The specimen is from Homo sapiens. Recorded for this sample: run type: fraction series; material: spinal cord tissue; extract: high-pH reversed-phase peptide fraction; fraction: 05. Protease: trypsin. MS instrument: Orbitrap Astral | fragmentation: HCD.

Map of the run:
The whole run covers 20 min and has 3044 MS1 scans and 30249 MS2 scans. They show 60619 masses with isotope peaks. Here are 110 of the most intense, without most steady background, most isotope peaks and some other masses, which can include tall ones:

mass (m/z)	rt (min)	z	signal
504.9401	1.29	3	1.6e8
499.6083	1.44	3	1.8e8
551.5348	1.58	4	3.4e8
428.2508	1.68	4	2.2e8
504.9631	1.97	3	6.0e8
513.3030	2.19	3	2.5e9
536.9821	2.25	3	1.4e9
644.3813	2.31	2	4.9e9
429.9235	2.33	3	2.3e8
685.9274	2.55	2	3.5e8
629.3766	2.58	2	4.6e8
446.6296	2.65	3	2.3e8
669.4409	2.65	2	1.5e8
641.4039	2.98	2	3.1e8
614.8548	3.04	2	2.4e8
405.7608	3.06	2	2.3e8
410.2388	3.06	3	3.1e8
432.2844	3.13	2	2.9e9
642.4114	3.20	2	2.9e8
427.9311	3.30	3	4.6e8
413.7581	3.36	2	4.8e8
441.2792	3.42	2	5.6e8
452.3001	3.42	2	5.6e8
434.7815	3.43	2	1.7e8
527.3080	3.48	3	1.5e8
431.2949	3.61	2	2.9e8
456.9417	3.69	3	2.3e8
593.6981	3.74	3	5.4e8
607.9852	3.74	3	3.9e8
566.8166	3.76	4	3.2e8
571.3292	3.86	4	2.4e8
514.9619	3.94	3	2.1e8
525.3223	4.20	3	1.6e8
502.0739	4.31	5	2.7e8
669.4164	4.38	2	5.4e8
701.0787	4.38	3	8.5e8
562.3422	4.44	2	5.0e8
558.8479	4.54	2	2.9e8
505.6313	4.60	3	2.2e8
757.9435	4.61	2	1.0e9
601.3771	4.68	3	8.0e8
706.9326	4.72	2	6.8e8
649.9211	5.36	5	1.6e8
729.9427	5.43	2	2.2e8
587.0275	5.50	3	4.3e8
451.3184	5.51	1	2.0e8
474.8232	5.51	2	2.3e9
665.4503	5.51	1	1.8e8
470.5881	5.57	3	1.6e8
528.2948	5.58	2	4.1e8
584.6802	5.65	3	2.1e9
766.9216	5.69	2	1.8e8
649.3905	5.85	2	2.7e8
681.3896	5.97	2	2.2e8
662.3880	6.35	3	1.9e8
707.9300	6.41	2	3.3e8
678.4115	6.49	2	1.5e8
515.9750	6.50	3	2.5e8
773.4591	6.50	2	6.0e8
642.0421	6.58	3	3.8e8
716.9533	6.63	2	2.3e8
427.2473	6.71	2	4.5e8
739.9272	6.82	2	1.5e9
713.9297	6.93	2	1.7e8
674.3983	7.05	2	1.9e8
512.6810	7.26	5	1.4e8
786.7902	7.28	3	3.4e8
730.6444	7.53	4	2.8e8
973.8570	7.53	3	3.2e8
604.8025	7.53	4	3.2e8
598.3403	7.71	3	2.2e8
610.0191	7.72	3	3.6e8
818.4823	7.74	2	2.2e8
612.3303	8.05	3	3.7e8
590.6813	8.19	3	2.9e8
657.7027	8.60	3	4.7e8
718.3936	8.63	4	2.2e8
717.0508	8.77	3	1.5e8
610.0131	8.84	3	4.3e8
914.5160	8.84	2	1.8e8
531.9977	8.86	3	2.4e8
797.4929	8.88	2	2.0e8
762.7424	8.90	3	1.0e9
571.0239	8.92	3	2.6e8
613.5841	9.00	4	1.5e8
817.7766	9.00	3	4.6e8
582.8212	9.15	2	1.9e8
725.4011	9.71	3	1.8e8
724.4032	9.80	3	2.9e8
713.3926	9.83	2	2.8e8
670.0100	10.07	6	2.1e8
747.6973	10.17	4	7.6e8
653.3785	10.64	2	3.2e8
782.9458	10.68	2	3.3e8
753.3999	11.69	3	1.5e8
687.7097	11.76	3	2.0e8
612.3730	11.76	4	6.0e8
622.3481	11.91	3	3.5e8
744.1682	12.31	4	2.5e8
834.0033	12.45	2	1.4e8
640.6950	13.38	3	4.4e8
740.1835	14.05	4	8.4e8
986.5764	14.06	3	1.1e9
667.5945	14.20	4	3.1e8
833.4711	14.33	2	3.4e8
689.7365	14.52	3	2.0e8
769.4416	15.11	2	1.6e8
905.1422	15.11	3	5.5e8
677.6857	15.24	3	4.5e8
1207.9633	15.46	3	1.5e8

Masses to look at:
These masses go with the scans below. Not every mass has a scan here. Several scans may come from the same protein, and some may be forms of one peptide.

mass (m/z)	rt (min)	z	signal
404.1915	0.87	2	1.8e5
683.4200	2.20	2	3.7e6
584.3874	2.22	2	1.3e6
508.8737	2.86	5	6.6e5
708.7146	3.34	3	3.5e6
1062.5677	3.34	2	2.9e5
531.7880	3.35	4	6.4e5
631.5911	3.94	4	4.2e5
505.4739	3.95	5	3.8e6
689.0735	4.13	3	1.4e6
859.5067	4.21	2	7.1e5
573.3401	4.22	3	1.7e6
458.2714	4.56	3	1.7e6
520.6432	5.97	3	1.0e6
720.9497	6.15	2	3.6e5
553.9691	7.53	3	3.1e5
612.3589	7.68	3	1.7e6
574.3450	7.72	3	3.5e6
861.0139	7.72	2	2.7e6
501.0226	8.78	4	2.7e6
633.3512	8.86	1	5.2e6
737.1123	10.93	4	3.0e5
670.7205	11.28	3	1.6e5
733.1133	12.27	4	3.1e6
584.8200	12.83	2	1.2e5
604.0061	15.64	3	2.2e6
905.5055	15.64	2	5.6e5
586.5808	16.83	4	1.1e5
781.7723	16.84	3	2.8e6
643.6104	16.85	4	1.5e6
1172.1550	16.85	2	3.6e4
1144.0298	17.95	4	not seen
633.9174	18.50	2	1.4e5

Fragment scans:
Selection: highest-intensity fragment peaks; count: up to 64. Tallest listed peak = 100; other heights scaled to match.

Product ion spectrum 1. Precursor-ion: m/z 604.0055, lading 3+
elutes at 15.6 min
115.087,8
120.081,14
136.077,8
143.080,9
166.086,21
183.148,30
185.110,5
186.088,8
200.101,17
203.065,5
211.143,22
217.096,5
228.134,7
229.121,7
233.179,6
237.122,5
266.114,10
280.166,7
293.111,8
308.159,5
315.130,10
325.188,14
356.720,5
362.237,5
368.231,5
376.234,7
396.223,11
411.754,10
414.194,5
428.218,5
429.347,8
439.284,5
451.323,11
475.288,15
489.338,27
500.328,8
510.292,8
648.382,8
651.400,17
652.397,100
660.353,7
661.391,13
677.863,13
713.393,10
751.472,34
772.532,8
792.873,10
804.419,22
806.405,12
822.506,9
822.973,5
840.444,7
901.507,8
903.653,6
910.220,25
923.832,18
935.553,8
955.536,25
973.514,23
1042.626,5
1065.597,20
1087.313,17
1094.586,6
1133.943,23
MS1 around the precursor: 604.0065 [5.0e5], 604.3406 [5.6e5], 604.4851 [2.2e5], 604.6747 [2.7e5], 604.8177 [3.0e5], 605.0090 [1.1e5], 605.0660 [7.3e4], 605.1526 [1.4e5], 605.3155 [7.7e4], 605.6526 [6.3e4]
Fragment assignments: 120.081 (immonium F) | 136.077 (immonium Y) | 166.086 (y1) | 200.101 (internal AAG) | 237.122 (y2) | 315.130 (internal AAGD) | 325.188 (internal PIN) | 396.223 (internal APIN) | 489.338 (b2) | 652.397 (b3) | 751.472 (b4) | 822.506 (b5) | 1065.597 (b8)
Best candidate: [TMTpro]-LAYVAAGDLAPINAF
How sure: secure
Other candidates: none
From: Ubiquitin-like modifier-activating enzyme 1 (UBA1, P22314)

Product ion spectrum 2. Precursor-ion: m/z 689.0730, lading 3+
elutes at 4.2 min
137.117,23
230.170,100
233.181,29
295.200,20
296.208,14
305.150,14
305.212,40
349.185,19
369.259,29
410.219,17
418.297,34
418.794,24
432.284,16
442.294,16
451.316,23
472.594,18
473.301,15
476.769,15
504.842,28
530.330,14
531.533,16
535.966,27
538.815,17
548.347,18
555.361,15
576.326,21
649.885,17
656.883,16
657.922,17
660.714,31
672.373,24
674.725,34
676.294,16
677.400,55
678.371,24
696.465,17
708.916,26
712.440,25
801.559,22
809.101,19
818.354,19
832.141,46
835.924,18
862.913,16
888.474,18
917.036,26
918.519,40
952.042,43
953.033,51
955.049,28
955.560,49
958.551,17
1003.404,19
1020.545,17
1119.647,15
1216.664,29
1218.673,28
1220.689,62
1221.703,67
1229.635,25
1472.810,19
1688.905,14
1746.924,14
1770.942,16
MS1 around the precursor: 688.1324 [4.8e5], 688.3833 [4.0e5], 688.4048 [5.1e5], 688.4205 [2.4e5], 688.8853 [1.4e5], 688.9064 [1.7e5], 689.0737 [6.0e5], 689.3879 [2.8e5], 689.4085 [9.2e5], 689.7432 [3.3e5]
Fragment assignments: 305.212 (intact tag) | 369.259 (b1^2) | 418.794 (b2^2) | 451.316 (y1) | 504.842 (b4^2) | 548.347 (y2-NH3) | 677.400 (b7^2) | 712.440 (y3) | 1229.635 (y8)
Best candidate: [TMTpro]-K[TMTpro]VTAETDFNK[TMTpro]
How sure: probable
Other candidates: none
From: SRC kinase signaling inhibitor 1 (SRCIN1, Q9C0H9)

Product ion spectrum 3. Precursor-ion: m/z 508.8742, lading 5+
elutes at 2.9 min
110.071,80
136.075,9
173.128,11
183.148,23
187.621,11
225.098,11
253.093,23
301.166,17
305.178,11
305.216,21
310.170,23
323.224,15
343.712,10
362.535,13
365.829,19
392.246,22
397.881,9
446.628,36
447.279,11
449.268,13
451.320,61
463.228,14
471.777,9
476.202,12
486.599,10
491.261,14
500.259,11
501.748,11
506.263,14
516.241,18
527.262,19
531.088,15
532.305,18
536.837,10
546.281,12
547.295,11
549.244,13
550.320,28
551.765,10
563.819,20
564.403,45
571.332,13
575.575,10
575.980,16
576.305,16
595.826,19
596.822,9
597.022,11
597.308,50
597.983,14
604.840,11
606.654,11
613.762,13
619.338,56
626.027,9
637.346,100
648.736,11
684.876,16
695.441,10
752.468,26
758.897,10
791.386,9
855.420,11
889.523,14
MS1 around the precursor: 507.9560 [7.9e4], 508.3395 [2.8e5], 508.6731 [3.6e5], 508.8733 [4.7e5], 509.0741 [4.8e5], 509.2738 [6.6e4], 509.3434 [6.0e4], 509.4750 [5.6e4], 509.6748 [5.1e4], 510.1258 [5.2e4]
Fragment assignments: 110.071 (immonium H) | 225.098 (internal HD-CO) | 253.093 (internal HD) | 305.216 (intact tag) | 392.246 (b1) | 449.268 (b2) | 451.320 (y1) | 463.228 (internal PLHD) | 527.262 (y11^3) | 532.305 (b3-H2O) | 547.295 (y7^2) | 550.320 (b3) | 563.819 (y8-CH4SO^2) | 564.403 (y2) | 595.826 (y8^2) | 597.308 (y13^3) | 619.338 (b4-H2O) | 637.346 (b4) | 695.441 (y3) | 752.468 (y4) | 889.523 (y5)
Best candidate: [TMTpro]-SGTSIPLHDHPGM[Oxidation]HGMLK[TMTpro] at M+1
How sure: favoured
Other candidates: [TMTpro]-SGTSIPLHDHP[Oxidation]GMHGMLK[TMTpro] at M+1 (outside chance)
From: 2-aminoethanethiol dioxygenase (ADO, Q96SZ5)

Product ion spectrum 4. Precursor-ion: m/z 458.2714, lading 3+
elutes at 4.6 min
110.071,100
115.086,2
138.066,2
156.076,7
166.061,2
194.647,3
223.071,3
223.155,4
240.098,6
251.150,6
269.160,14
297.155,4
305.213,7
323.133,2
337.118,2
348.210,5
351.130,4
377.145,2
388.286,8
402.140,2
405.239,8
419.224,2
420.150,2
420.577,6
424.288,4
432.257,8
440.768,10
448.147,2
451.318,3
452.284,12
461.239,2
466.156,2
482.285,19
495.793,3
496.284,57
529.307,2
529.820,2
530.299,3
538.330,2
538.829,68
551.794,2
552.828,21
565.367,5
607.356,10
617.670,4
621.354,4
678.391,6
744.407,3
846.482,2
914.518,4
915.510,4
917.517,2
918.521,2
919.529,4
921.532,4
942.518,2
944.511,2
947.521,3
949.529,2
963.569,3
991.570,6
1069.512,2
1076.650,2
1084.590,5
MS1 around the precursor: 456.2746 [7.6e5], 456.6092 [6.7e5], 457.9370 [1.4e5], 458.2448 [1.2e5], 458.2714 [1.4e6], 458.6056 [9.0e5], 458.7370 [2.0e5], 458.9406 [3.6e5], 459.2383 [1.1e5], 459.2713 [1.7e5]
Fragment assignments: 110.071 (immonium H) | 251.150 (y2-H2O) | 269.160 (y2) | 297.155 (internal PAQ) | 305.213 (intact tag) | 348.210 (b3^2) | 424.288 (a1) | 432.257 (b5^2) | 452.284 (b1) | 496.284 (b6^2) | 552.828 (b7^2) | 621.354 (b8^2) | 678.391 (y6) | 846.482 (b5-NH3) | 921.532 (y8) | 963.569 (a6) | 991.570 (b6)
Best candidate: [TMTpro]-FSRPAQLHI
How sure: secure
Other candidates: none
From: Ubiquitin-like modifier-activating enzyme 1 (UBA1, P22314)

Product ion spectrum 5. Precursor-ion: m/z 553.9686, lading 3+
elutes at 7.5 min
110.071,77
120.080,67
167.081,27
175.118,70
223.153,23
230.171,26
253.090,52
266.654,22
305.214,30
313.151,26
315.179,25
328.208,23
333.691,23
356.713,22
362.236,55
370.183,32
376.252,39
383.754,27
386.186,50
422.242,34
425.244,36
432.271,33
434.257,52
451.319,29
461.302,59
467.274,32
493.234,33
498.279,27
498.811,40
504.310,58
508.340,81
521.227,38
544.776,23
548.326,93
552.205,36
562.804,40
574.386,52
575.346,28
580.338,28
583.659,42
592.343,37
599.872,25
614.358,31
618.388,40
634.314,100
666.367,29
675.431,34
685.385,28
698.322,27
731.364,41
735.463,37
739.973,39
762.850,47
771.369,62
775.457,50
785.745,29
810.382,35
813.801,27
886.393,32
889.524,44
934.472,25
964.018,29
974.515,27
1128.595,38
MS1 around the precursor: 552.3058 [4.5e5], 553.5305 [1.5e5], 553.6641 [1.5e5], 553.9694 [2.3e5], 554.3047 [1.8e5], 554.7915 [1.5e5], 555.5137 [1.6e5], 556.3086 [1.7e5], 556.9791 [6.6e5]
Fragment assignments: 110.071 (immonium H) | 175.118 (y1) | 305.214 (intact tag) | 362.236 (b1) | 386.186 (y5^2) | 461.302 (b2) | 493.234 (y7^2) | 521.227 (y3) | 574.386 (b3) | 634.314 (y4) | 675.431 (b4) | 771.369 (y5) | 886.393 (y6) | 889.524 (b6)
Best candidate: [TMTpro]-GVLTVDHLC[Carbamidomethyl]WR
How sure: secure
Other candidates: none
From: Bridge-like lipid transfer protein family member 2 (BLTP2, Q14667)

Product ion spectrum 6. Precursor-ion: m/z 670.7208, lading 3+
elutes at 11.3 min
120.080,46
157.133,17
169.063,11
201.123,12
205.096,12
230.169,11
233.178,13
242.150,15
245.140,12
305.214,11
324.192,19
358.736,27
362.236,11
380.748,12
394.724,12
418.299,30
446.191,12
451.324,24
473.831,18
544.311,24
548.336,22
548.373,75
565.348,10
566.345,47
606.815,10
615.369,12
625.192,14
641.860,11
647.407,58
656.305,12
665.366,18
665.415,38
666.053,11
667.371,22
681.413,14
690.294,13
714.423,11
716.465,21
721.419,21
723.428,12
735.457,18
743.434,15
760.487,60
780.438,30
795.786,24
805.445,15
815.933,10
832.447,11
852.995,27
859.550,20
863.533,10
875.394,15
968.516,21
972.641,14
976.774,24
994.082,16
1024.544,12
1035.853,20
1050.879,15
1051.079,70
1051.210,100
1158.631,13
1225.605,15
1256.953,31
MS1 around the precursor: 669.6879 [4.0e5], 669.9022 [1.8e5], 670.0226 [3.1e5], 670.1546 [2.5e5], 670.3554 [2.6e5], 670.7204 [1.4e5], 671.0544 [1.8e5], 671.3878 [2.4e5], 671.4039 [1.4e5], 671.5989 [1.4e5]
Fragment assignments: 120.080 (immonium F) | 305.214 (intact tag) | 418.299 (b1) | 451.324 (y1) | 548.373 (y2) | 716.465 (b5) | 863.533 (b6)
Best candidate: [TMTpro]-LVAAGFDALQGDPK[TMTpro]
How sure: uncertain
Other candidates: none
From: Protein deacetylase HDAC6 (HDAC6, Q9UBN7), if the peptide is right

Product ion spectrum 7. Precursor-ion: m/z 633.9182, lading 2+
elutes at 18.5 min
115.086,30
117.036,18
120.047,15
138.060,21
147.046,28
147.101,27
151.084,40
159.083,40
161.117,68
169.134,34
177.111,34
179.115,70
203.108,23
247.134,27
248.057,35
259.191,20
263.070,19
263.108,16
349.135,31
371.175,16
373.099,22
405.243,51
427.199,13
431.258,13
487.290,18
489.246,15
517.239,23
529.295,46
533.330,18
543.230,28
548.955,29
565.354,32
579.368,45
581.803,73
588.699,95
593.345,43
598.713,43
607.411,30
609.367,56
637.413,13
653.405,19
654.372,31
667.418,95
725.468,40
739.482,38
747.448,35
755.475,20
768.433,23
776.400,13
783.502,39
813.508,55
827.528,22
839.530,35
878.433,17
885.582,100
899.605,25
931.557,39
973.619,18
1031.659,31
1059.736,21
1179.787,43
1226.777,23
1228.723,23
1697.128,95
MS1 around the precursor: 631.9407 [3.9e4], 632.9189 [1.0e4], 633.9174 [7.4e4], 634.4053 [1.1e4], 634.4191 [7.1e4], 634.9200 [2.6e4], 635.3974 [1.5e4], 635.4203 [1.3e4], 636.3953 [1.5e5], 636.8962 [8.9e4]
Fragment assignments: -
Best candidate: unidentified

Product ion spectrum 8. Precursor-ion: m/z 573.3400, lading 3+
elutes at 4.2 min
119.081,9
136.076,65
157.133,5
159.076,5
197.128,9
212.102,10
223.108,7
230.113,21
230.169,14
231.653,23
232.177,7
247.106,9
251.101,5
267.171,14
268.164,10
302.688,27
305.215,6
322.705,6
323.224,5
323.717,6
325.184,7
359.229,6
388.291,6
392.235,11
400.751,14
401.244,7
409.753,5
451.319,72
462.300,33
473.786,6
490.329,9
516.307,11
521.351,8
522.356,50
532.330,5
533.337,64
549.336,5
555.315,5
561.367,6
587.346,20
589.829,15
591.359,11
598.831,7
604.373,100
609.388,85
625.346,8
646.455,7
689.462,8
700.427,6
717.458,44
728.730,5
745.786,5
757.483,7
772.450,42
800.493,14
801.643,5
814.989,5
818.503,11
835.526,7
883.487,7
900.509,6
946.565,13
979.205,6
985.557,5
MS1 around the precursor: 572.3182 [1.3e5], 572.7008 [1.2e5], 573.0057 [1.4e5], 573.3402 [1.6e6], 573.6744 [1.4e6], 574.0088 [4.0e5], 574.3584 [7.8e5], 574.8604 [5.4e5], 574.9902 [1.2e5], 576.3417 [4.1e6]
Fragment assignments: 136.076 (immonium Y) | 159.076 (internal SA) | 212.102 (internal TQ-H2O) | 223.108 (internal YS-CO) | 230.113 (internal TQ) | 231.653 (b1^2) | 251.101 (internal YS) | 267.171 (b2^2) | 302.688 (b3^2) | 305.215 (intact tag) | 359.229 (b4^2) | 400.751 (b5-H2O^2) | 401.244 (b5-NH3^2) | 409.753 (b5^2) | 451.319 (y1) | 462.300 (b1) | 473.786 (b6^2) | 516.307 (b2-NH3) | 522.356 (y2) | 533.337 (b2) | 555.315 (b7^2) | 587.346 (b3-NH3) | 589.829 (b8-H2O^2) | 598.831 (b8^2) | 604.373 (b3) | 609.388 (y3) | 625.346 (b9-H2O^2) | 689.462 (a4) | 700.427 (b4-NH3) | 717.458 (b4) | 772.450 (y4) | 800.493 (b5-H2O) | 818.503 (b5) | 883.487 (y5-NH3) | 900.509 (y5) | 946.565 (b6)
Best candidate: [TMTpro]-R[Deamidated]AALTQYSAK[TMTpro]
How sure: probable
Other candidates: none
From: SRC kinase signaling inhibitor 1 (SRCIN1, Q9C0H9)

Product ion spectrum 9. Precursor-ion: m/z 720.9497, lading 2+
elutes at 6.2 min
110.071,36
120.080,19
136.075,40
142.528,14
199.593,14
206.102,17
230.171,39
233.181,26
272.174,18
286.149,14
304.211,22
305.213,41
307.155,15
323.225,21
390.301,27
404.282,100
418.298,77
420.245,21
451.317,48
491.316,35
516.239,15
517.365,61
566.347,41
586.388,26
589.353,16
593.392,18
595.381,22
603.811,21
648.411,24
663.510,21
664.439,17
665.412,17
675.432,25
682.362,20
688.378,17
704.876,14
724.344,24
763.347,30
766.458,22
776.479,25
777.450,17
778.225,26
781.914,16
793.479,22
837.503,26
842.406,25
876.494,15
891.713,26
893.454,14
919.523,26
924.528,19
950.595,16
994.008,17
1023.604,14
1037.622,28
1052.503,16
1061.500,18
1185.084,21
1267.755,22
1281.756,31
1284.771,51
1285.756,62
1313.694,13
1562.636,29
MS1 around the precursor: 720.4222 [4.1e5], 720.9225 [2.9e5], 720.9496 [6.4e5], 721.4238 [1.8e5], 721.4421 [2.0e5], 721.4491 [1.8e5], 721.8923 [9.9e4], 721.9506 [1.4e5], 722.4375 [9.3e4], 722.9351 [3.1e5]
Fragment assignments: 305.213 (intact tag) | 404.282 (b1) | 451.317 (y1) | 491.316 (b2) | 566.347 (y2) | 586.388 (b3-H2O) | 665.412 (y3) | 675.432 (b4) | 766.458 (y4) | 776.479 (b5) | 837.503 (y5) | 950.595 (y6) | 1037.622 (y7)
Best candidate: [TMTpro]-VSLATVDK[TMTpro]
How sure: secure
Other candidates: none
From: Selenoprotein P (SELENOP, P49908)

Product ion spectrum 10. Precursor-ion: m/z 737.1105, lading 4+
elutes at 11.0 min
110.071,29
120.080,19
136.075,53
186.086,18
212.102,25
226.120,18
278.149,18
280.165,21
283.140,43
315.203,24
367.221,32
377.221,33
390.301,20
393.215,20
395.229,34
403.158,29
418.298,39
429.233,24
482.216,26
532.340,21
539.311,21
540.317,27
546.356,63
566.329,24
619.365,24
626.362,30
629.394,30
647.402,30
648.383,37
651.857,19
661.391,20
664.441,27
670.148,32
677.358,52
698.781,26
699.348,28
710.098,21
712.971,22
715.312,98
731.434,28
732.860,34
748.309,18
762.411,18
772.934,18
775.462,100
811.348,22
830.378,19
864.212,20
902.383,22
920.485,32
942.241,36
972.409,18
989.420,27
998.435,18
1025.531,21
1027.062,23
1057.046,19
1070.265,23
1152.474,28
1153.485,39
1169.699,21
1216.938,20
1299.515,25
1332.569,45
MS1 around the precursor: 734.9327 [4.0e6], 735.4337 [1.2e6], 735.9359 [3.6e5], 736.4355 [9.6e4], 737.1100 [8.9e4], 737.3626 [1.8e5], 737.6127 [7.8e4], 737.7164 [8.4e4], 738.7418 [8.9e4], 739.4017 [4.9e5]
Fragment assignments: 120.080 (immonium F) | 136.075 (immonium Y) | 283.140 (internal PGQ) | 390.301 (a1) | 395.229 (internal PPSL) | 418.298 (b1) | 482.216 (y3) | 546.356 (b2) | 629.394 (b3-H2O) | 647.402 (b3) | 698.781 (y11^2) | 775.462 (b4) | 811.348 (y13^2) | 902.383 (y7) | 989.420 (y8) | 1152.474 (y9) | 1153.485 (y9+i) | 1169.699 (b8) | 1299.515 (y10) | 1332.569 (y11-CH4SO)
Best candidate: [TMTpro]-LQTQPPSLPGQPPM[Oxidation]YSGTFDC[Carbamidomethyl]FR at M+1
How sure: probable
Other candidates: [TMTpro]-LQTQPPSLP[Oxidation]GQPPMYSGTFDC[Carbamidomethyl]FR at M+1 (outside chance)
From: Mitochondrial carnitine/acylcarnitine carrier protein (SLC25A20, O43772)

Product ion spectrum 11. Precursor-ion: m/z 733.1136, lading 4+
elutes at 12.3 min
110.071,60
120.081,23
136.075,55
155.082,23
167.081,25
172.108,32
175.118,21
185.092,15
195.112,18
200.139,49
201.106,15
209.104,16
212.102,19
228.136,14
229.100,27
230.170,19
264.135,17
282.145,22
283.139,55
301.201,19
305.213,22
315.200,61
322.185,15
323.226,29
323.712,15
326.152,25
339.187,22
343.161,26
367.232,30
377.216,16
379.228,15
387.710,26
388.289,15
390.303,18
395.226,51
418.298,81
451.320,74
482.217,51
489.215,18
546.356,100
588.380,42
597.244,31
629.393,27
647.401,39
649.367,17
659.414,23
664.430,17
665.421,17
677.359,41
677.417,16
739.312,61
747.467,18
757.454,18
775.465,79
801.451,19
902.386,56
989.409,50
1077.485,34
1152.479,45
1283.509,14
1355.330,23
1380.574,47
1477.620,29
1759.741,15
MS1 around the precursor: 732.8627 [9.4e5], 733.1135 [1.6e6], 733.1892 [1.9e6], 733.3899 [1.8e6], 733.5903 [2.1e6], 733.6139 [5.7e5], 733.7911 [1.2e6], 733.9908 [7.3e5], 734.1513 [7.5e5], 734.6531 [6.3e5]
Fragment assignments: 120.081 (immonium F) | 136.075 (immonium Y) | 155.082 (internal PG) | 167.081 (internal PS-H2O) | 175.118 (y1) | 185.092 (internal PS) | 195.112 (internal PP) | 201.106 (internal PM-CO) | 229.100 (internal PM) | 264.135 (internal PPS-H2O) | 282.145 (internal PPS) | 283.139 (internal PGQ) | 305.213 (intact tag) | 322.185 (y2) | 326.152 (internal PPM) | 390.303 (a1) | 395.226 (internal PPSL) | 418.298 (b1) | 482.217 (y3) | 489.215 (internal PPMY) | 546.356 (b2) | 597.244 (y4) | 629.393 (b3-H2O) | 647.401 (b3) | 739.312 (y12^2) | 747.467 (a4) | 757.454 (b4-H2O) | 775.465 (b4) | 902.386 (y7) | 989.409 (y8) | 1077.485 (y19^2) | 1152.479 (y9) | 1283.509 (y10) | 1380.574 (y11) | 1477.620 (y12) | 1759.741 (y15)
Best candidate: [TMTpro]-LQTQPPSLPGQPPMYSGTFDC[Carbamidomethyl]FR at M+1
How sure: secure
Other candidates: none
From: Mitochondrial carnitine/acylcarnitine carrier protein (SLC25A20, O43772)

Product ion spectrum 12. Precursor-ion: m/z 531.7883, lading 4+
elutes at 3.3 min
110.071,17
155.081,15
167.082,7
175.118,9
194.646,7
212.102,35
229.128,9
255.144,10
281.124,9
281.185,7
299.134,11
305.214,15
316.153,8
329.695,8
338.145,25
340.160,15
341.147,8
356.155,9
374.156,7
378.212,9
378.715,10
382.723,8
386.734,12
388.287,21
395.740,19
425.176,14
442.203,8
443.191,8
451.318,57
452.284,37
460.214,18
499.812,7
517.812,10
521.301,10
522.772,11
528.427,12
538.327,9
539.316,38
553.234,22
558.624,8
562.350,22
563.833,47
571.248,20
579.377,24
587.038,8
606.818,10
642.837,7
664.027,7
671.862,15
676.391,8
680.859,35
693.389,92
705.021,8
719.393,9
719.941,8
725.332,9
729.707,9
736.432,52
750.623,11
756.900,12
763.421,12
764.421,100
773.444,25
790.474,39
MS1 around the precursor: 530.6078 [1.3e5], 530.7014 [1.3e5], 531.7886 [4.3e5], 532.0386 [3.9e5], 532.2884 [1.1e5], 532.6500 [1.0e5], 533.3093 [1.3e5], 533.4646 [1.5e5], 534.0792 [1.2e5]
Fragment assignments: 155.081 (internal PG) | 212.102 (internal PN) | 299.134 (internal PGGS) | 305.214 (intact tag) | 340.160 (internal QPN) | 356.155 (internal PGGSG) | 395.740 (y4^2) | 443.191 (internal PGGSGS) | 451.318 (y1) | 452.284 (b1) | 521.301 (b2-H2O) | 539.316 (b2) | 562.350 (y2-NH3) | 579.377 (y2) | 671.862 (y11-H2O^2) | 676.391 (y3-NH3) | 680.859 (y11^2) | 693.389 (b4) | 736.432 (a5) | 764.421 (b5) | 773.444 (y4-NH3) | 790.474 (y4)
Best candidate: [TMTpro]-FSPGAPGGSGSQPNQK[TMTpro]
How sure: probable
Other candidates: none
From: Zyxin (ZYX, Q15942)

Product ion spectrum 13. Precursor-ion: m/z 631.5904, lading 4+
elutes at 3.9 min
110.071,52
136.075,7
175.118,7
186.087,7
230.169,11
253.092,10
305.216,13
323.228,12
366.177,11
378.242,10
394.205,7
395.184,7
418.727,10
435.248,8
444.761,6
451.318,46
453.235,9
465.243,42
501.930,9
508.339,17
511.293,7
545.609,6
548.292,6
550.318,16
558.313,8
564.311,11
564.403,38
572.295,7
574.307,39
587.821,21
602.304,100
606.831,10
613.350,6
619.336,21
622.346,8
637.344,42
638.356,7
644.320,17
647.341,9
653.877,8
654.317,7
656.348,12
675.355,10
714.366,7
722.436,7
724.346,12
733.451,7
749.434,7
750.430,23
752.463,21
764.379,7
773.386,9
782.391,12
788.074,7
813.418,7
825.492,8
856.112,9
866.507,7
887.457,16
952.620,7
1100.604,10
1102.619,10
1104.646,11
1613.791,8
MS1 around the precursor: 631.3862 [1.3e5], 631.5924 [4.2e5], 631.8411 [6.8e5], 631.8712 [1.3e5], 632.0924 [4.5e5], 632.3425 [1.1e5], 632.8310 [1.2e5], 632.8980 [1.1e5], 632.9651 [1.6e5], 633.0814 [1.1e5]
Fragment assignments: 110.071 (immonium H) | 305.216 (intact tag) | 366.177 (internal LHD) | 451.318 (y1) | 501.930 (b12^3) | 545.609 (b13^3) | 550.318 (b3) | 564.403 (y2) | 587.821 (y8^2) | 606.831 (b9^2) | 619.336 (b4-H2O) | 637.344 (b4) | 656.348 (y9^2) | 675.355 (b10^2) | 722.436 (a5) | 750.430 (b5) | 752.463 (y4) | 773.386 (y11-H2O^2) | 782.391 (y11^2) | 887.457 (y13^2)
Best candidate: [TMTpro]-SGTSIPLHDHPGMHGMLK[TMTpro]
How sure: secure
Other candidates: none
From: 2-aminoethanethiol dioxygenase (ADO, Q96SZ5)

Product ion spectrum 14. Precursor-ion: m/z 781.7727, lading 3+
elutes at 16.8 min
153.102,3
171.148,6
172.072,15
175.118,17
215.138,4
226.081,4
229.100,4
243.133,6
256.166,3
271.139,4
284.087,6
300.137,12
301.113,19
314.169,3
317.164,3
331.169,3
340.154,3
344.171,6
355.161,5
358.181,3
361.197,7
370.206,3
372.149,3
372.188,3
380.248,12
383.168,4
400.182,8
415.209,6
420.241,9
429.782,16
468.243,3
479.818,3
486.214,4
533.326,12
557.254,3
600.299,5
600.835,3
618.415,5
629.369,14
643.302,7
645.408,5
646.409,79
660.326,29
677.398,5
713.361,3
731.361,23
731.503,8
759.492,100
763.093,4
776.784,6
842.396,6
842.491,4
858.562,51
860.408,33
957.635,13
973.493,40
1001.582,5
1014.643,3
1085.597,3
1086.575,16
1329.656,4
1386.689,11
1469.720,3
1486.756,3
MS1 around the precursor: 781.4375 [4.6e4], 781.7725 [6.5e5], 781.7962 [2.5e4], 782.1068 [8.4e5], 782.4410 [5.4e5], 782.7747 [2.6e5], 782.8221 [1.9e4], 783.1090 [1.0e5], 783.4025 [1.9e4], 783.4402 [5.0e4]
Fragment assignments: 172.072 (internal GN) | 175.118 (y1) | 215.138 (internal EI-CO) | 229.100 (internal PM) | 243.133 (internal EI) | 256.166 (internal VVG) | 271.139 (internal VGN) | 300.137 (internal APM) | 301.113 (internal GNE) | 314.169 (internal IEA) | 344.171 (y2-NH3) | 361.197 (y2) | 370.206 (internal VVGN) | 400.182 (internal VGNE) | 415.209 (y3-NH3) | 420.241 (b1) | 486.214 (internal PMAW) | 533.326 (b2) | 618.415 (a3) | 643.302 (y5-NH3) | 646.409 (b3) | 660.326 (y5) | 731.361 (y6) | 731.503 (a4) | 759.492 (b4) | 842.396 (y7-H2O) | 858.562 (b5) | 860.408 (y7) | 957.635 (b6) | 973.493 (y8) | 1014.643 (b7) | 1086.575 (y9) | 1329.656 (y11) | 1386.689 (y12)
Best candidate: [TMTpro]-DILIVVGNEIIEAPMAWR
How sure: secure
Other candidates: none
From: Glycine amidinotransferase, mitochondrial (GATM, P50440)

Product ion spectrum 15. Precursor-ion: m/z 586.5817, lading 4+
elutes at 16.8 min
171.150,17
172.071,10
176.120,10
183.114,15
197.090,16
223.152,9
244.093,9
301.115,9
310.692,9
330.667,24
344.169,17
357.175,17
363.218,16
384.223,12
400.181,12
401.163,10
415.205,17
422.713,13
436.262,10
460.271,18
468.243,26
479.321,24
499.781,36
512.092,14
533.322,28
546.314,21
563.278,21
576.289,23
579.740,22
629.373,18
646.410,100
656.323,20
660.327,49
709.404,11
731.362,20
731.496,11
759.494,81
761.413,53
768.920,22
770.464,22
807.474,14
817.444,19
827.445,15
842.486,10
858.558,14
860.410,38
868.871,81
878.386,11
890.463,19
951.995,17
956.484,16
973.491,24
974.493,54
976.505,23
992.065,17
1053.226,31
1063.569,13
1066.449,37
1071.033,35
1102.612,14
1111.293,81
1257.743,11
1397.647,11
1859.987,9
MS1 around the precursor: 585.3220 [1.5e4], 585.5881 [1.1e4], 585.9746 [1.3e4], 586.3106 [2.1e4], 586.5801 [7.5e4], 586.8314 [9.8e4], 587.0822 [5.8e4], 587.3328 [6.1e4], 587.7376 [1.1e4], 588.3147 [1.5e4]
The same neutral mass as scan 14, in a different charge state and at about the same time. Recurring here: that scan's b2, b3, b4, b5, y5, y6, y7 and y8.
Fragment assignments: 301.115 (internal GNE) | 330.667 (y5^2) | 344.169 (y2-NH3) | 357.175 (internal NEI) | 400.181 (internal VGNE) | 415.205 (y3-NH3) | 533.322 (b2) | 563.278 (y4) | 646.410 (b3) | 656.323 (y11-H2O^2) | 660.327 (y5) | 731.362 (y6) | 731.496 (a4) | 759.494 (b4) | 858.558 (b5) | 860.410 (y7) | 973.491 (y8) | 1257.743 (b9)
Best candidate: [TMTpro]-DILIVVGNEIIEAPMAWR
How sure: secure
Other candidates: none
From: Glycine amidinotransferase, mitochondrial (GATM, P50440)

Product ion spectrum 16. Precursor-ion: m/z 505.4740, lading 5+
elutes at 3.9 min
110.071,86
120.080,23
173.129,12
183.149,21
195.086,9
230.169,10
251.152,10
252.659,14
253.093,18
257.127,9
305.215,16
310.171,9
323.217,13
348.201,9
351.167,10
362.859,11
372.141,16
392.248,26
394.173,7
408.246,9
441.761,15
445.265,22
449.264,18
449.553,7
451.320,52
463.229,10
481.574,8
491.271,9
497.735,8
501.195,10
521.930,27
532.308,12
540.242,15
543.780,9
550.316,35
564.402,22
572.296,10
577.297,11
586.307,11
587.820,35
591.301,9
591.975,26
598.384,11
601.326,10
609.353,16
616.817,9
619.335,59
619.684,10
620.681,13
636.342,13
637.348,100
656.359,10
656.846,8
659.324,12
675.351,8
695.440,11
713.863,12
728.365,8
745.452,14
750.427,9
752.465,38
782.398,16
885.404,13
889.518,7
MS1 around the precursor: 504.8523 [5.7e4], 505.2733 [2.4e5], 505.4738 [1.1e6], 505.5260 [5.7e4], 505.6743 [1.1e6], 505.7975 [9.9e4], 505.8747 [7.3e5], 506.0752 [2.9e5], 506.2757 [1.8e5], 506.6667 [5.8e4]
Same neutral mass as scan 13, in a different charge state and at about the same time. Shared peaks include that scan's b5, b10^2, y1, y2, y4, y8^2, y9^2 and y11^2.
Fragment assignments: 110.071 (immonium H) | 195.086 (internal HG) | 251.152 (internal LH) | 253.093 (internal HD) | 305.215 (intact tag) | 348.201 (internal PLH) | 392.248 (b1) | 445.265 (y5^2) | 449.264 (b2) | 451.320 (y1) | 463.229 (internal PLHD) | 521.930 (y11^3) | 532.308 (b3-H2O) | 550.316 (b3) | 564.402 (y2) | 587.820 (y8^2) | 591.301 (b14^3) | 591.975 (y13^3) | 609.353 (a4) | 619.335 (b4-H2O) | 637.348 (b4) | 656.359 (y9^2) | 675.351 (b10^2) | 695.440 (y3) | 713.863 (y10^2) | 750.427 (b5) | 752.465 (y4) | 782.398 (y11^2) | 889.518 (y5)
Best candidate: [TMTpro]-SGTSIPLHDHPGMHGMLK[TMTpro]
How sure: secure
Other candidates: none
From: 2-aminoethanethiol dioxygenase (ADO, Q96SZ5)

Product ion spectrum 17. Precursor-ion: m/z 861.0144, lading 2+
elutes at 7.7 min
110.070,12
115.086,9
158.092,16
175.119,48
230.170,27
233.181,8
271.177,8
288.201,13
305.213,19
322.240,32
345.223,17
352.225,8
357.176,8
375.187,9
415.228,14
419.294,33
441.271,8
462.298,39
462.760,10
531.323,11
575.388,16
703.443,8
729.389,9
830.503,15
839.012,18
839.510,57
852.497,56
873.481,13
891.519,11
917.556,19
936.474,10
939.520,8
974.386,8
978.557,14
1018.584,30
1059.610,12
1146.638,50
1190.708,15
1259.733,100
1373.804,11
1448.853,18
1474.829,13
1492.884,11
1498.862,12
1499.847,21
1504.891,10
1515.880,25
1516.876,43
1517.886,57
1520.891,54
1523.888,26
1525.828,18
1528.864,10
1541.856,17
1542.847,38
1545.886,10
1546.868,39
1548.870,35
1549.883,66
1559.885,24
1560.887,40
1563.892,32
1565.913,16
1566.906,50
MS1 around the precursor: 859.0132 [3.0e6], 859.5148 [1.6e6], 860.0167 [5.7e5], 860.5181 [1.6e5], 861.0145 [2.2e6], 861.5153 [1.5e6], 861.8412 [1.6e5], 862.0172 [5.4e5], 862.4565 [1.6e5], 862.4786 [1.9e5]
Fragment assignments: 158.092 (y1-NH3) | 175.119 (y1) | 271.177 (y2-NH3) | 288.201 (y2) | 305.213 (intact tag) | 345.223 (y3) | 375.187 (internal TSSV) | 415.228 (y4-NH3) | 462.298 (b1) | 531.323 (y5) | 575.388 (b2) | 703.443 (b3) | 830.503 (y8) | 852.497 (precursor-NH3^2) | 891.519 (b5) | 917.556 (y9) | 978.557 (b6) | 1018.584 (y10) | 1059.610 (b7-H2O) | 1146.638 (y11) | 1190.708 (b8) | 1259.733 (y12)
Best candidate: [TMTpro]-R[Deamidated]LQTSSVLVSGLR
How sure: probable
Other candidates: none
From: Ubiquitin-like modifier-activating enzyme 1 (UBA1, P22314)

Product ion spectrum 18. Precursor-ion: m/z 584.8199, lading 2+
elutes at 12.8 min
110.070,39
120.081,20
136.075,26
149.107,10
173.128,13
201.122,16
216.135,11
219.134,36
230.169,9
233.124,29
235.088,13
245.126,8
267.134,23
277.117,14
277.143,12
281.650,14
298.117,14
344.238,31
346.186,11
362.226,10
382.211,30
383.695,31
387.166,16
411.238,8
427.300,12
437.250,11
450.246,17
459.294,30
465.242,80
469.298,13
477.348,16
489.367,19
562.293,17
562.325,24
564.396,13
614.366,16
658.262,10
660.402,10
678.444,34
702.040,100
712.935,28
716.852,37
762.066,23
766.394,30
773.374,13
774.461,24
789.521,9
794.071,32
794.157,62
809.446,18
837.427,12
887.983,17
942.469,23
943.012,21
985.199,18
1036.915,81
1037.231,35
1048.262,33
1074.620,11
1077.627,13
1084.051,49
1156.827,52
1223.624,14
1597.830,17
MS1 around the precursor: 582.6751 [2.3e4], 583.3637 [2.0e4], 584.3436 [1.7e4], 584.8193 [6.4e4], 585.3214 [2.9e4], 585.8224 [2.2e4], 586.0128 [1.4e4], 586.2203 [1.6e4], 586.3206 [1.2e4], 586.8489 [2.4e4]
Fragment assignments: 120.081 (immonium F) | 201.122 (y2-H2O) | 219.134 (y2) | 437.250 (a1) | 465.242 (b1) | 562.293 (b2) | 766.394 (b4) | 837.427 (b5)
Best candidate: [TMTpro]-C[Carbamidomethyl]PFGALSI
How sure: favoured
Other candidates: none
From: ATP-binding cassette sub-family E member 1 (ABCE1, P61221), if the peptide is right

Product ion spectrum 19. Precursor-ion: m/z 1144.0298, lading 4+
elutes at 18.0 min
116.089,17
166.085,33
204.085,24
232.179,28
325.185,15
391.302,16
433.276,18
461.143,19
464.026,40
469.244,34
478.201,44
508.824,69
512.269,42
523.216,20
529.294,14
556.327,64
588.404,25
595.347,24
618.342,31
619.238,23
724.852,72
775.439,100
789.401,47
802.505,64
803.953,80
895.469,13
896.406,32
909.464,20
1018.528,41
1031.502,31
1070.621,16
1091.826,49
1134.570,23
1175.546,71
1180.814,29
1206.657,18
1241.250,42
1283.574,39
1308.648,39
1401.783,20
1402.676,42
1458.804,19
Fragment assignments: -
Best candidate: no peptide assigned

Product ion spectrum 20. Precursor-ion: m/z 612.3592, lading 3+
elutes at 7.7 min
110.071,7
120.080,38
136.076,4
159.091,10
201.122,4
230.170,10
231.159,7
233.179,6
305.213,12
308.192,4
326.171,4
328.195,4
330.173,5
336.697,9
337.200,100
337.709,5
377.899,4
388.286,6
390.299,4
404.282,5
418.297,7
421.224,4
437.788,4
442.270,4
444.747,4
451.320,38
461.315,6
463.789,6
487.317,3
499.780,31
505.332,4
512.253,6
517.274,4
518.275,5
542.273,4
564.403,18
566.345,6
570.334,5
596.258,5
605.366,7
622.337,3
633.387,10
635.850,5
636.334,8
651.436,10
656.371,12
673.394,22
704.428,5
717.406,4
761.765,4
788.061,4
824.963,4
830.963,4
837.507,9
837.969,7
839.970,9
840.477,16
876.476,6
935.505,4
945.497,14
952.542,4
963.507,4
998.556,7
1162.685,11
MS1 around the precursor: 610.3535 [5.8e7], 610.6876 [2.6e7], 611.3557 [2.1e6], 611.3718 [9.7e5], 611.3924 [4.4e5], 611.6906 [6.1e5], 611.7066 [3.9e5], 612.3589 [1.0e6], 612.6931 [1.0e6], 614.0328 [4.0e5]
Fragment assignments: 159.091 (immonium W) | 201.122 (internal SL) | 231.159 (b1^2) | 305.213 (intact tag) | 326.171 (internal DPI) | 328.195 (b3-H2O^2) | 337.200 (b3^2) | 442.270 (b5^2) | 451.320 (y1) | 461.315 (b1) | 499.780 (b6^2) | 512.253 (internal PIDW) | 564.403 (y2) | 636.334 (b8^2) | 651.436 (y3) | 656.371 (b3-NH3) | 673.394 (b3) | 837.507 (y4) | 935.505 (y5-NH3) | 952.542 (y5) | 998.556 (b6) | 1162.685 (y7)
Best candidate: [TMTpro]-RPDPIDWSLK[TMTpro]
How sure: secure
Other candidates: none
From: Glycine amidinotransferase, mitochondrial (GATM, P50440)

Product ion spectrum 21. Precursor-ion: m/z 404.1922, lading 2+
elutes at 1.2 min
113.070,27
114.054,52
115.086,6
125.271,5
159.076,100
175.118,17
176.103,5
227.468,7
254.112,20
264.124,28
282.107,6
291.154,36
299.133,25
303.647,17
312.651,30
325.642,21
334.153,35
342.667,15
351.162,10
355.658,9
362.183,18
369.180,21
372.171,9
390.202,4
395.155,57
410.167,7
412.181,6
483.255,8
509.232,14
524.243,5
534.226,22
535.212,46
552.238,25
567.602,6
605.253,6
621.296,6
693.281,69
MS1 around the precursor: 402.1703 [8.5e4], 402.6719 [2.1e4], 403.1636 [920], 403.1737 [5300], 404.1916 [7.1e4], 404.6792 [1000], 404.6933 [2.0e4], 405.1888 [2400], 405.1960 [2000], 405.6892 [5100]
Fragment assignments: -
Best candidate: no peptide assigned

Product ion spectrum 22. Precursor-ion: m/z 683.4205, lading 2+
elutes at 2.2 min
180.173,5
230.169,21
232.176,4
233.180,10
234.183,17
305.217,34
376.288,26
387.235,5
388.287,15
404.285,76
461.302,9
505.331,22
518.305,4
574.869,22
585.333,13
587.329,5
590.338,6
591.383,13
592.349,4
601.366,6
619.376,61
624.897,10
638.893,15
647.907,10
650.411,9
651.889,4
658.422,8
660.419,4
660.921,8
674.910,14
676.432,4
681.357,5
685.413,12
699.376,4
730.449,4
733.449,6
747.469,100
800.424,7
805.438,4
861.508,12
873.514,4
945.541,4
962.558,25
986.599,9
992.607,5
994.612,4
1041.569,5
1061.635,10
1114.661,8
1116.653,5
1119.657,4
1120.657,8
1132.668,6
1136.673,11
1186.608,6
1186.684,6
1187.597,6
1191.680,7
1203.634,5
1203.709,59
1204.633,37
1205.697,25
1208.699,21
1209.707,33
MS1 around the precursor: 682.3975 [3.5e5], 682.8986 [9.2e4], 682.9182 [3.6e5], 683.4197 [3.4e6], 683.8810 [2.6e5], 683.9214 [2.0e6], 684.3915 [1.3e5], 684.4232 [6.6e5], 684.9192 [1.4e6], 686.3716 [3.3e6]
Fragment assignments: 376.288 (a1) | 404.285 (b1) | 505.331 (b2) | 574.869 (b5^2) | 591.383 (a3) | 601.366 (b3-H2O) | 619.376 (b3) | 638.893 (b6^2) | 650.411 (y3) | 658.422 (internal PK[TMTpro]Q) | 674.910 (precursor-NH3^2) | 730.449 (y4-NH3) | 747.469 (y4) | 861.508 (y5) | 945.541 (y6-NH3) | 962.558 (y6)
Best candidate: [TMTpro]-VTNPK[TMTpro]QA
How sure: secure
Other candidates: none
From: Alpha-1-antichymotrypsin (SERPINA3, P01011)

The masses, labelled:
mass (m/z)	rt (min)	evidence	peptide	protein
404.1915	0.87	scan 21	unlabelled	-
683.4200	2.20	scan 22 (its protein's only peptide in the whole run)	[TMTpro]-VTNPK[TMTpro]QA	SERPINA3 (rests on one peptide)
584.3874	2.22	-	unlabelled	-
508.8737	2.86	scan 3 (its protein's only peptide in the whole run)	[TMTpro]-SGTSIPLHDHPGM[Oxidation]HGMLK[TMTpro] at M+1 (site uncertain)	ADO (rests on one peptide)
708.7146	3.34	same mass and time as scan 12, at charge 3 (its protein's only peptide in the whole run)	[TMTpro]-FSPGAPGGSGSQPNQK[TMTpro]	ZYX (rests on one peptide)
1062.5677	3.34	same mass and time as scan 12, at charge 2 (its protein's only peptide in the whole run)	[TMTpro]-FSPGAPGGSGSQPNQK[TMTpro]	ZYX (rests on one peptide)
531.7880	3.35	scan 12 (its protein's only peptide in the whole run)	[TMTpro]-FSPGAPGGSGSQPNQK[TMTpro]	ZYX (rests on one peptide)
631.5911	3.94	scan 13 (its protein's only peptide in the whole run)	[TMTpro]-SGTSIPLHDHPGMHGMLK[TMTpro]	ADO (rests on one peptide)
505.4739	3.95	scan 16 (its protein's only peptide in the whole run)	[TMTpro]-SGTSIPLHDHPGMHGMLK[TMTpro]	ADO (rests on one peptide)
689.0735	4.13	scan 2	[TMTpro]-K[TMTpro]VTAETDFNK[TMTpro]	SRCIN1
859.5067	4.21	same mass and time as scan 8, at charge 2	[TMTpro]-R[Deamidated]AALTQYSAK[TMTpro]	SRCIN1
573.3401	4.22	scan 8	[TMTpro]-R[Deamidated]AALTQYSAK[TMTpro]	SRCIN1
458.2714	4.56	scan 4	[TMTpro]-FSRPAQLHI	UBA1
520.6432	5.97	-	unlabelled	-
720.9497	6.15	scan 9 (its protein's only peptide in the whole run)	[TMTpro]-VSLATVDK[TMTpro]	SELENOP (rests on one peptide)
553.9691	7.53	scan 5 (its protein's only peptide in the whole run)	[TMTpro]-GVLTVDHLC[Carbamidomethyl]WR	BLTP2 (rests on one peptide)
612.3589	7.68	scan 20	[TMTpro]-RPDPIDWSLK[TMTpro]	GATM
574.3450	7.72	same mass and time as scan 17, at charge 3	[TMTpro]-R[Deamidated]LQTSSVLVSGLR	UBA1
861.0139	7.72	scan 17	[TMTpro]-R[Deamidated]LQTSSVLVSGLR	UBA1
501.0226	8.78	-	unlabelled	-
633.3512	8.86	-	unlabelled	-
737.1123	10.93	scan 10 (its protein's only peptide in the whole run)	[TMTpro]-LQTQPPSLPGQPPM[Oxidation]YSGTFDC[Carbamidomethyl]FR at M+1 (site uncertain)	SLC25A20 (rests on one peptide)
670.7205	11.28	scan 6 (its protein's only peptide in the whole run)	[TMTpro]-LVAAGFDALQGDPK[TMTpro] (uncertain)	HDAC6, if the peptide is right (rests on one peptide)
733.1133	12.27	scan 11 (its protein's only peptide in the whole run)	[TMTpro]-LQTQPPSLPGQPPMYSGTFDC[Carbamidomethyl]FR at M+1	SLC25A20 (rests on one peptide)
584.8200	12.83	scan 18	[TMTpro]-C[Carbamidomethyl]PFGALSI (uncertain)	ABCE1, if the peptide is right
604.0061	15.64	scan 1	[TMTpro]-LAYVAAGDLAPINAF	UBA1
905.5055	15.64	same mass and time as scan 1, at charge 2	[TMTpro]-LAYVAAGDLAPINAF	UBA1
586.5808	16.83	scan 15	[TMTpro]-DILIVVGNEIIEAPMAWR	GATM
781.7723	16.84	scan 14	[TMTpro]-DILIVVGNEIIEAPMAWR	GATM
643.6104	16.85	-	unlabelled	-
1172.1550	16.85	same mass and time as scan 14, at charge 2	[TMTpro]-DILIVVGNEIIEAPMAWR	GATM
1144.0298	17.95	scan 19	unlabelled	-
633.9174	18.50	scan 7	unlabelled	-

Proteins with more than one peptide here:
- Scans 1, 4 and 17: 3 peptides of Ubiquitin-like modifier-activating enzyme 1 (UBA1, P22314). These scans cover residues 69-81, 323-331 and 386-400 of its 1058 residues.
- Scans 2 and 8: 2 peptides of SRC kinase signaling inhibitor 1 (SRCIN1, Q9C0H9). These scans cover residues 847-856 and 919-928 of its 1183 residues.
- Scans 14, 15 and 20: 2 peptides of Glycine amidinotransferase, mitochondrial (GATM, P50440). These scans cover residues 143-152 and 170-187 of its 423 residues.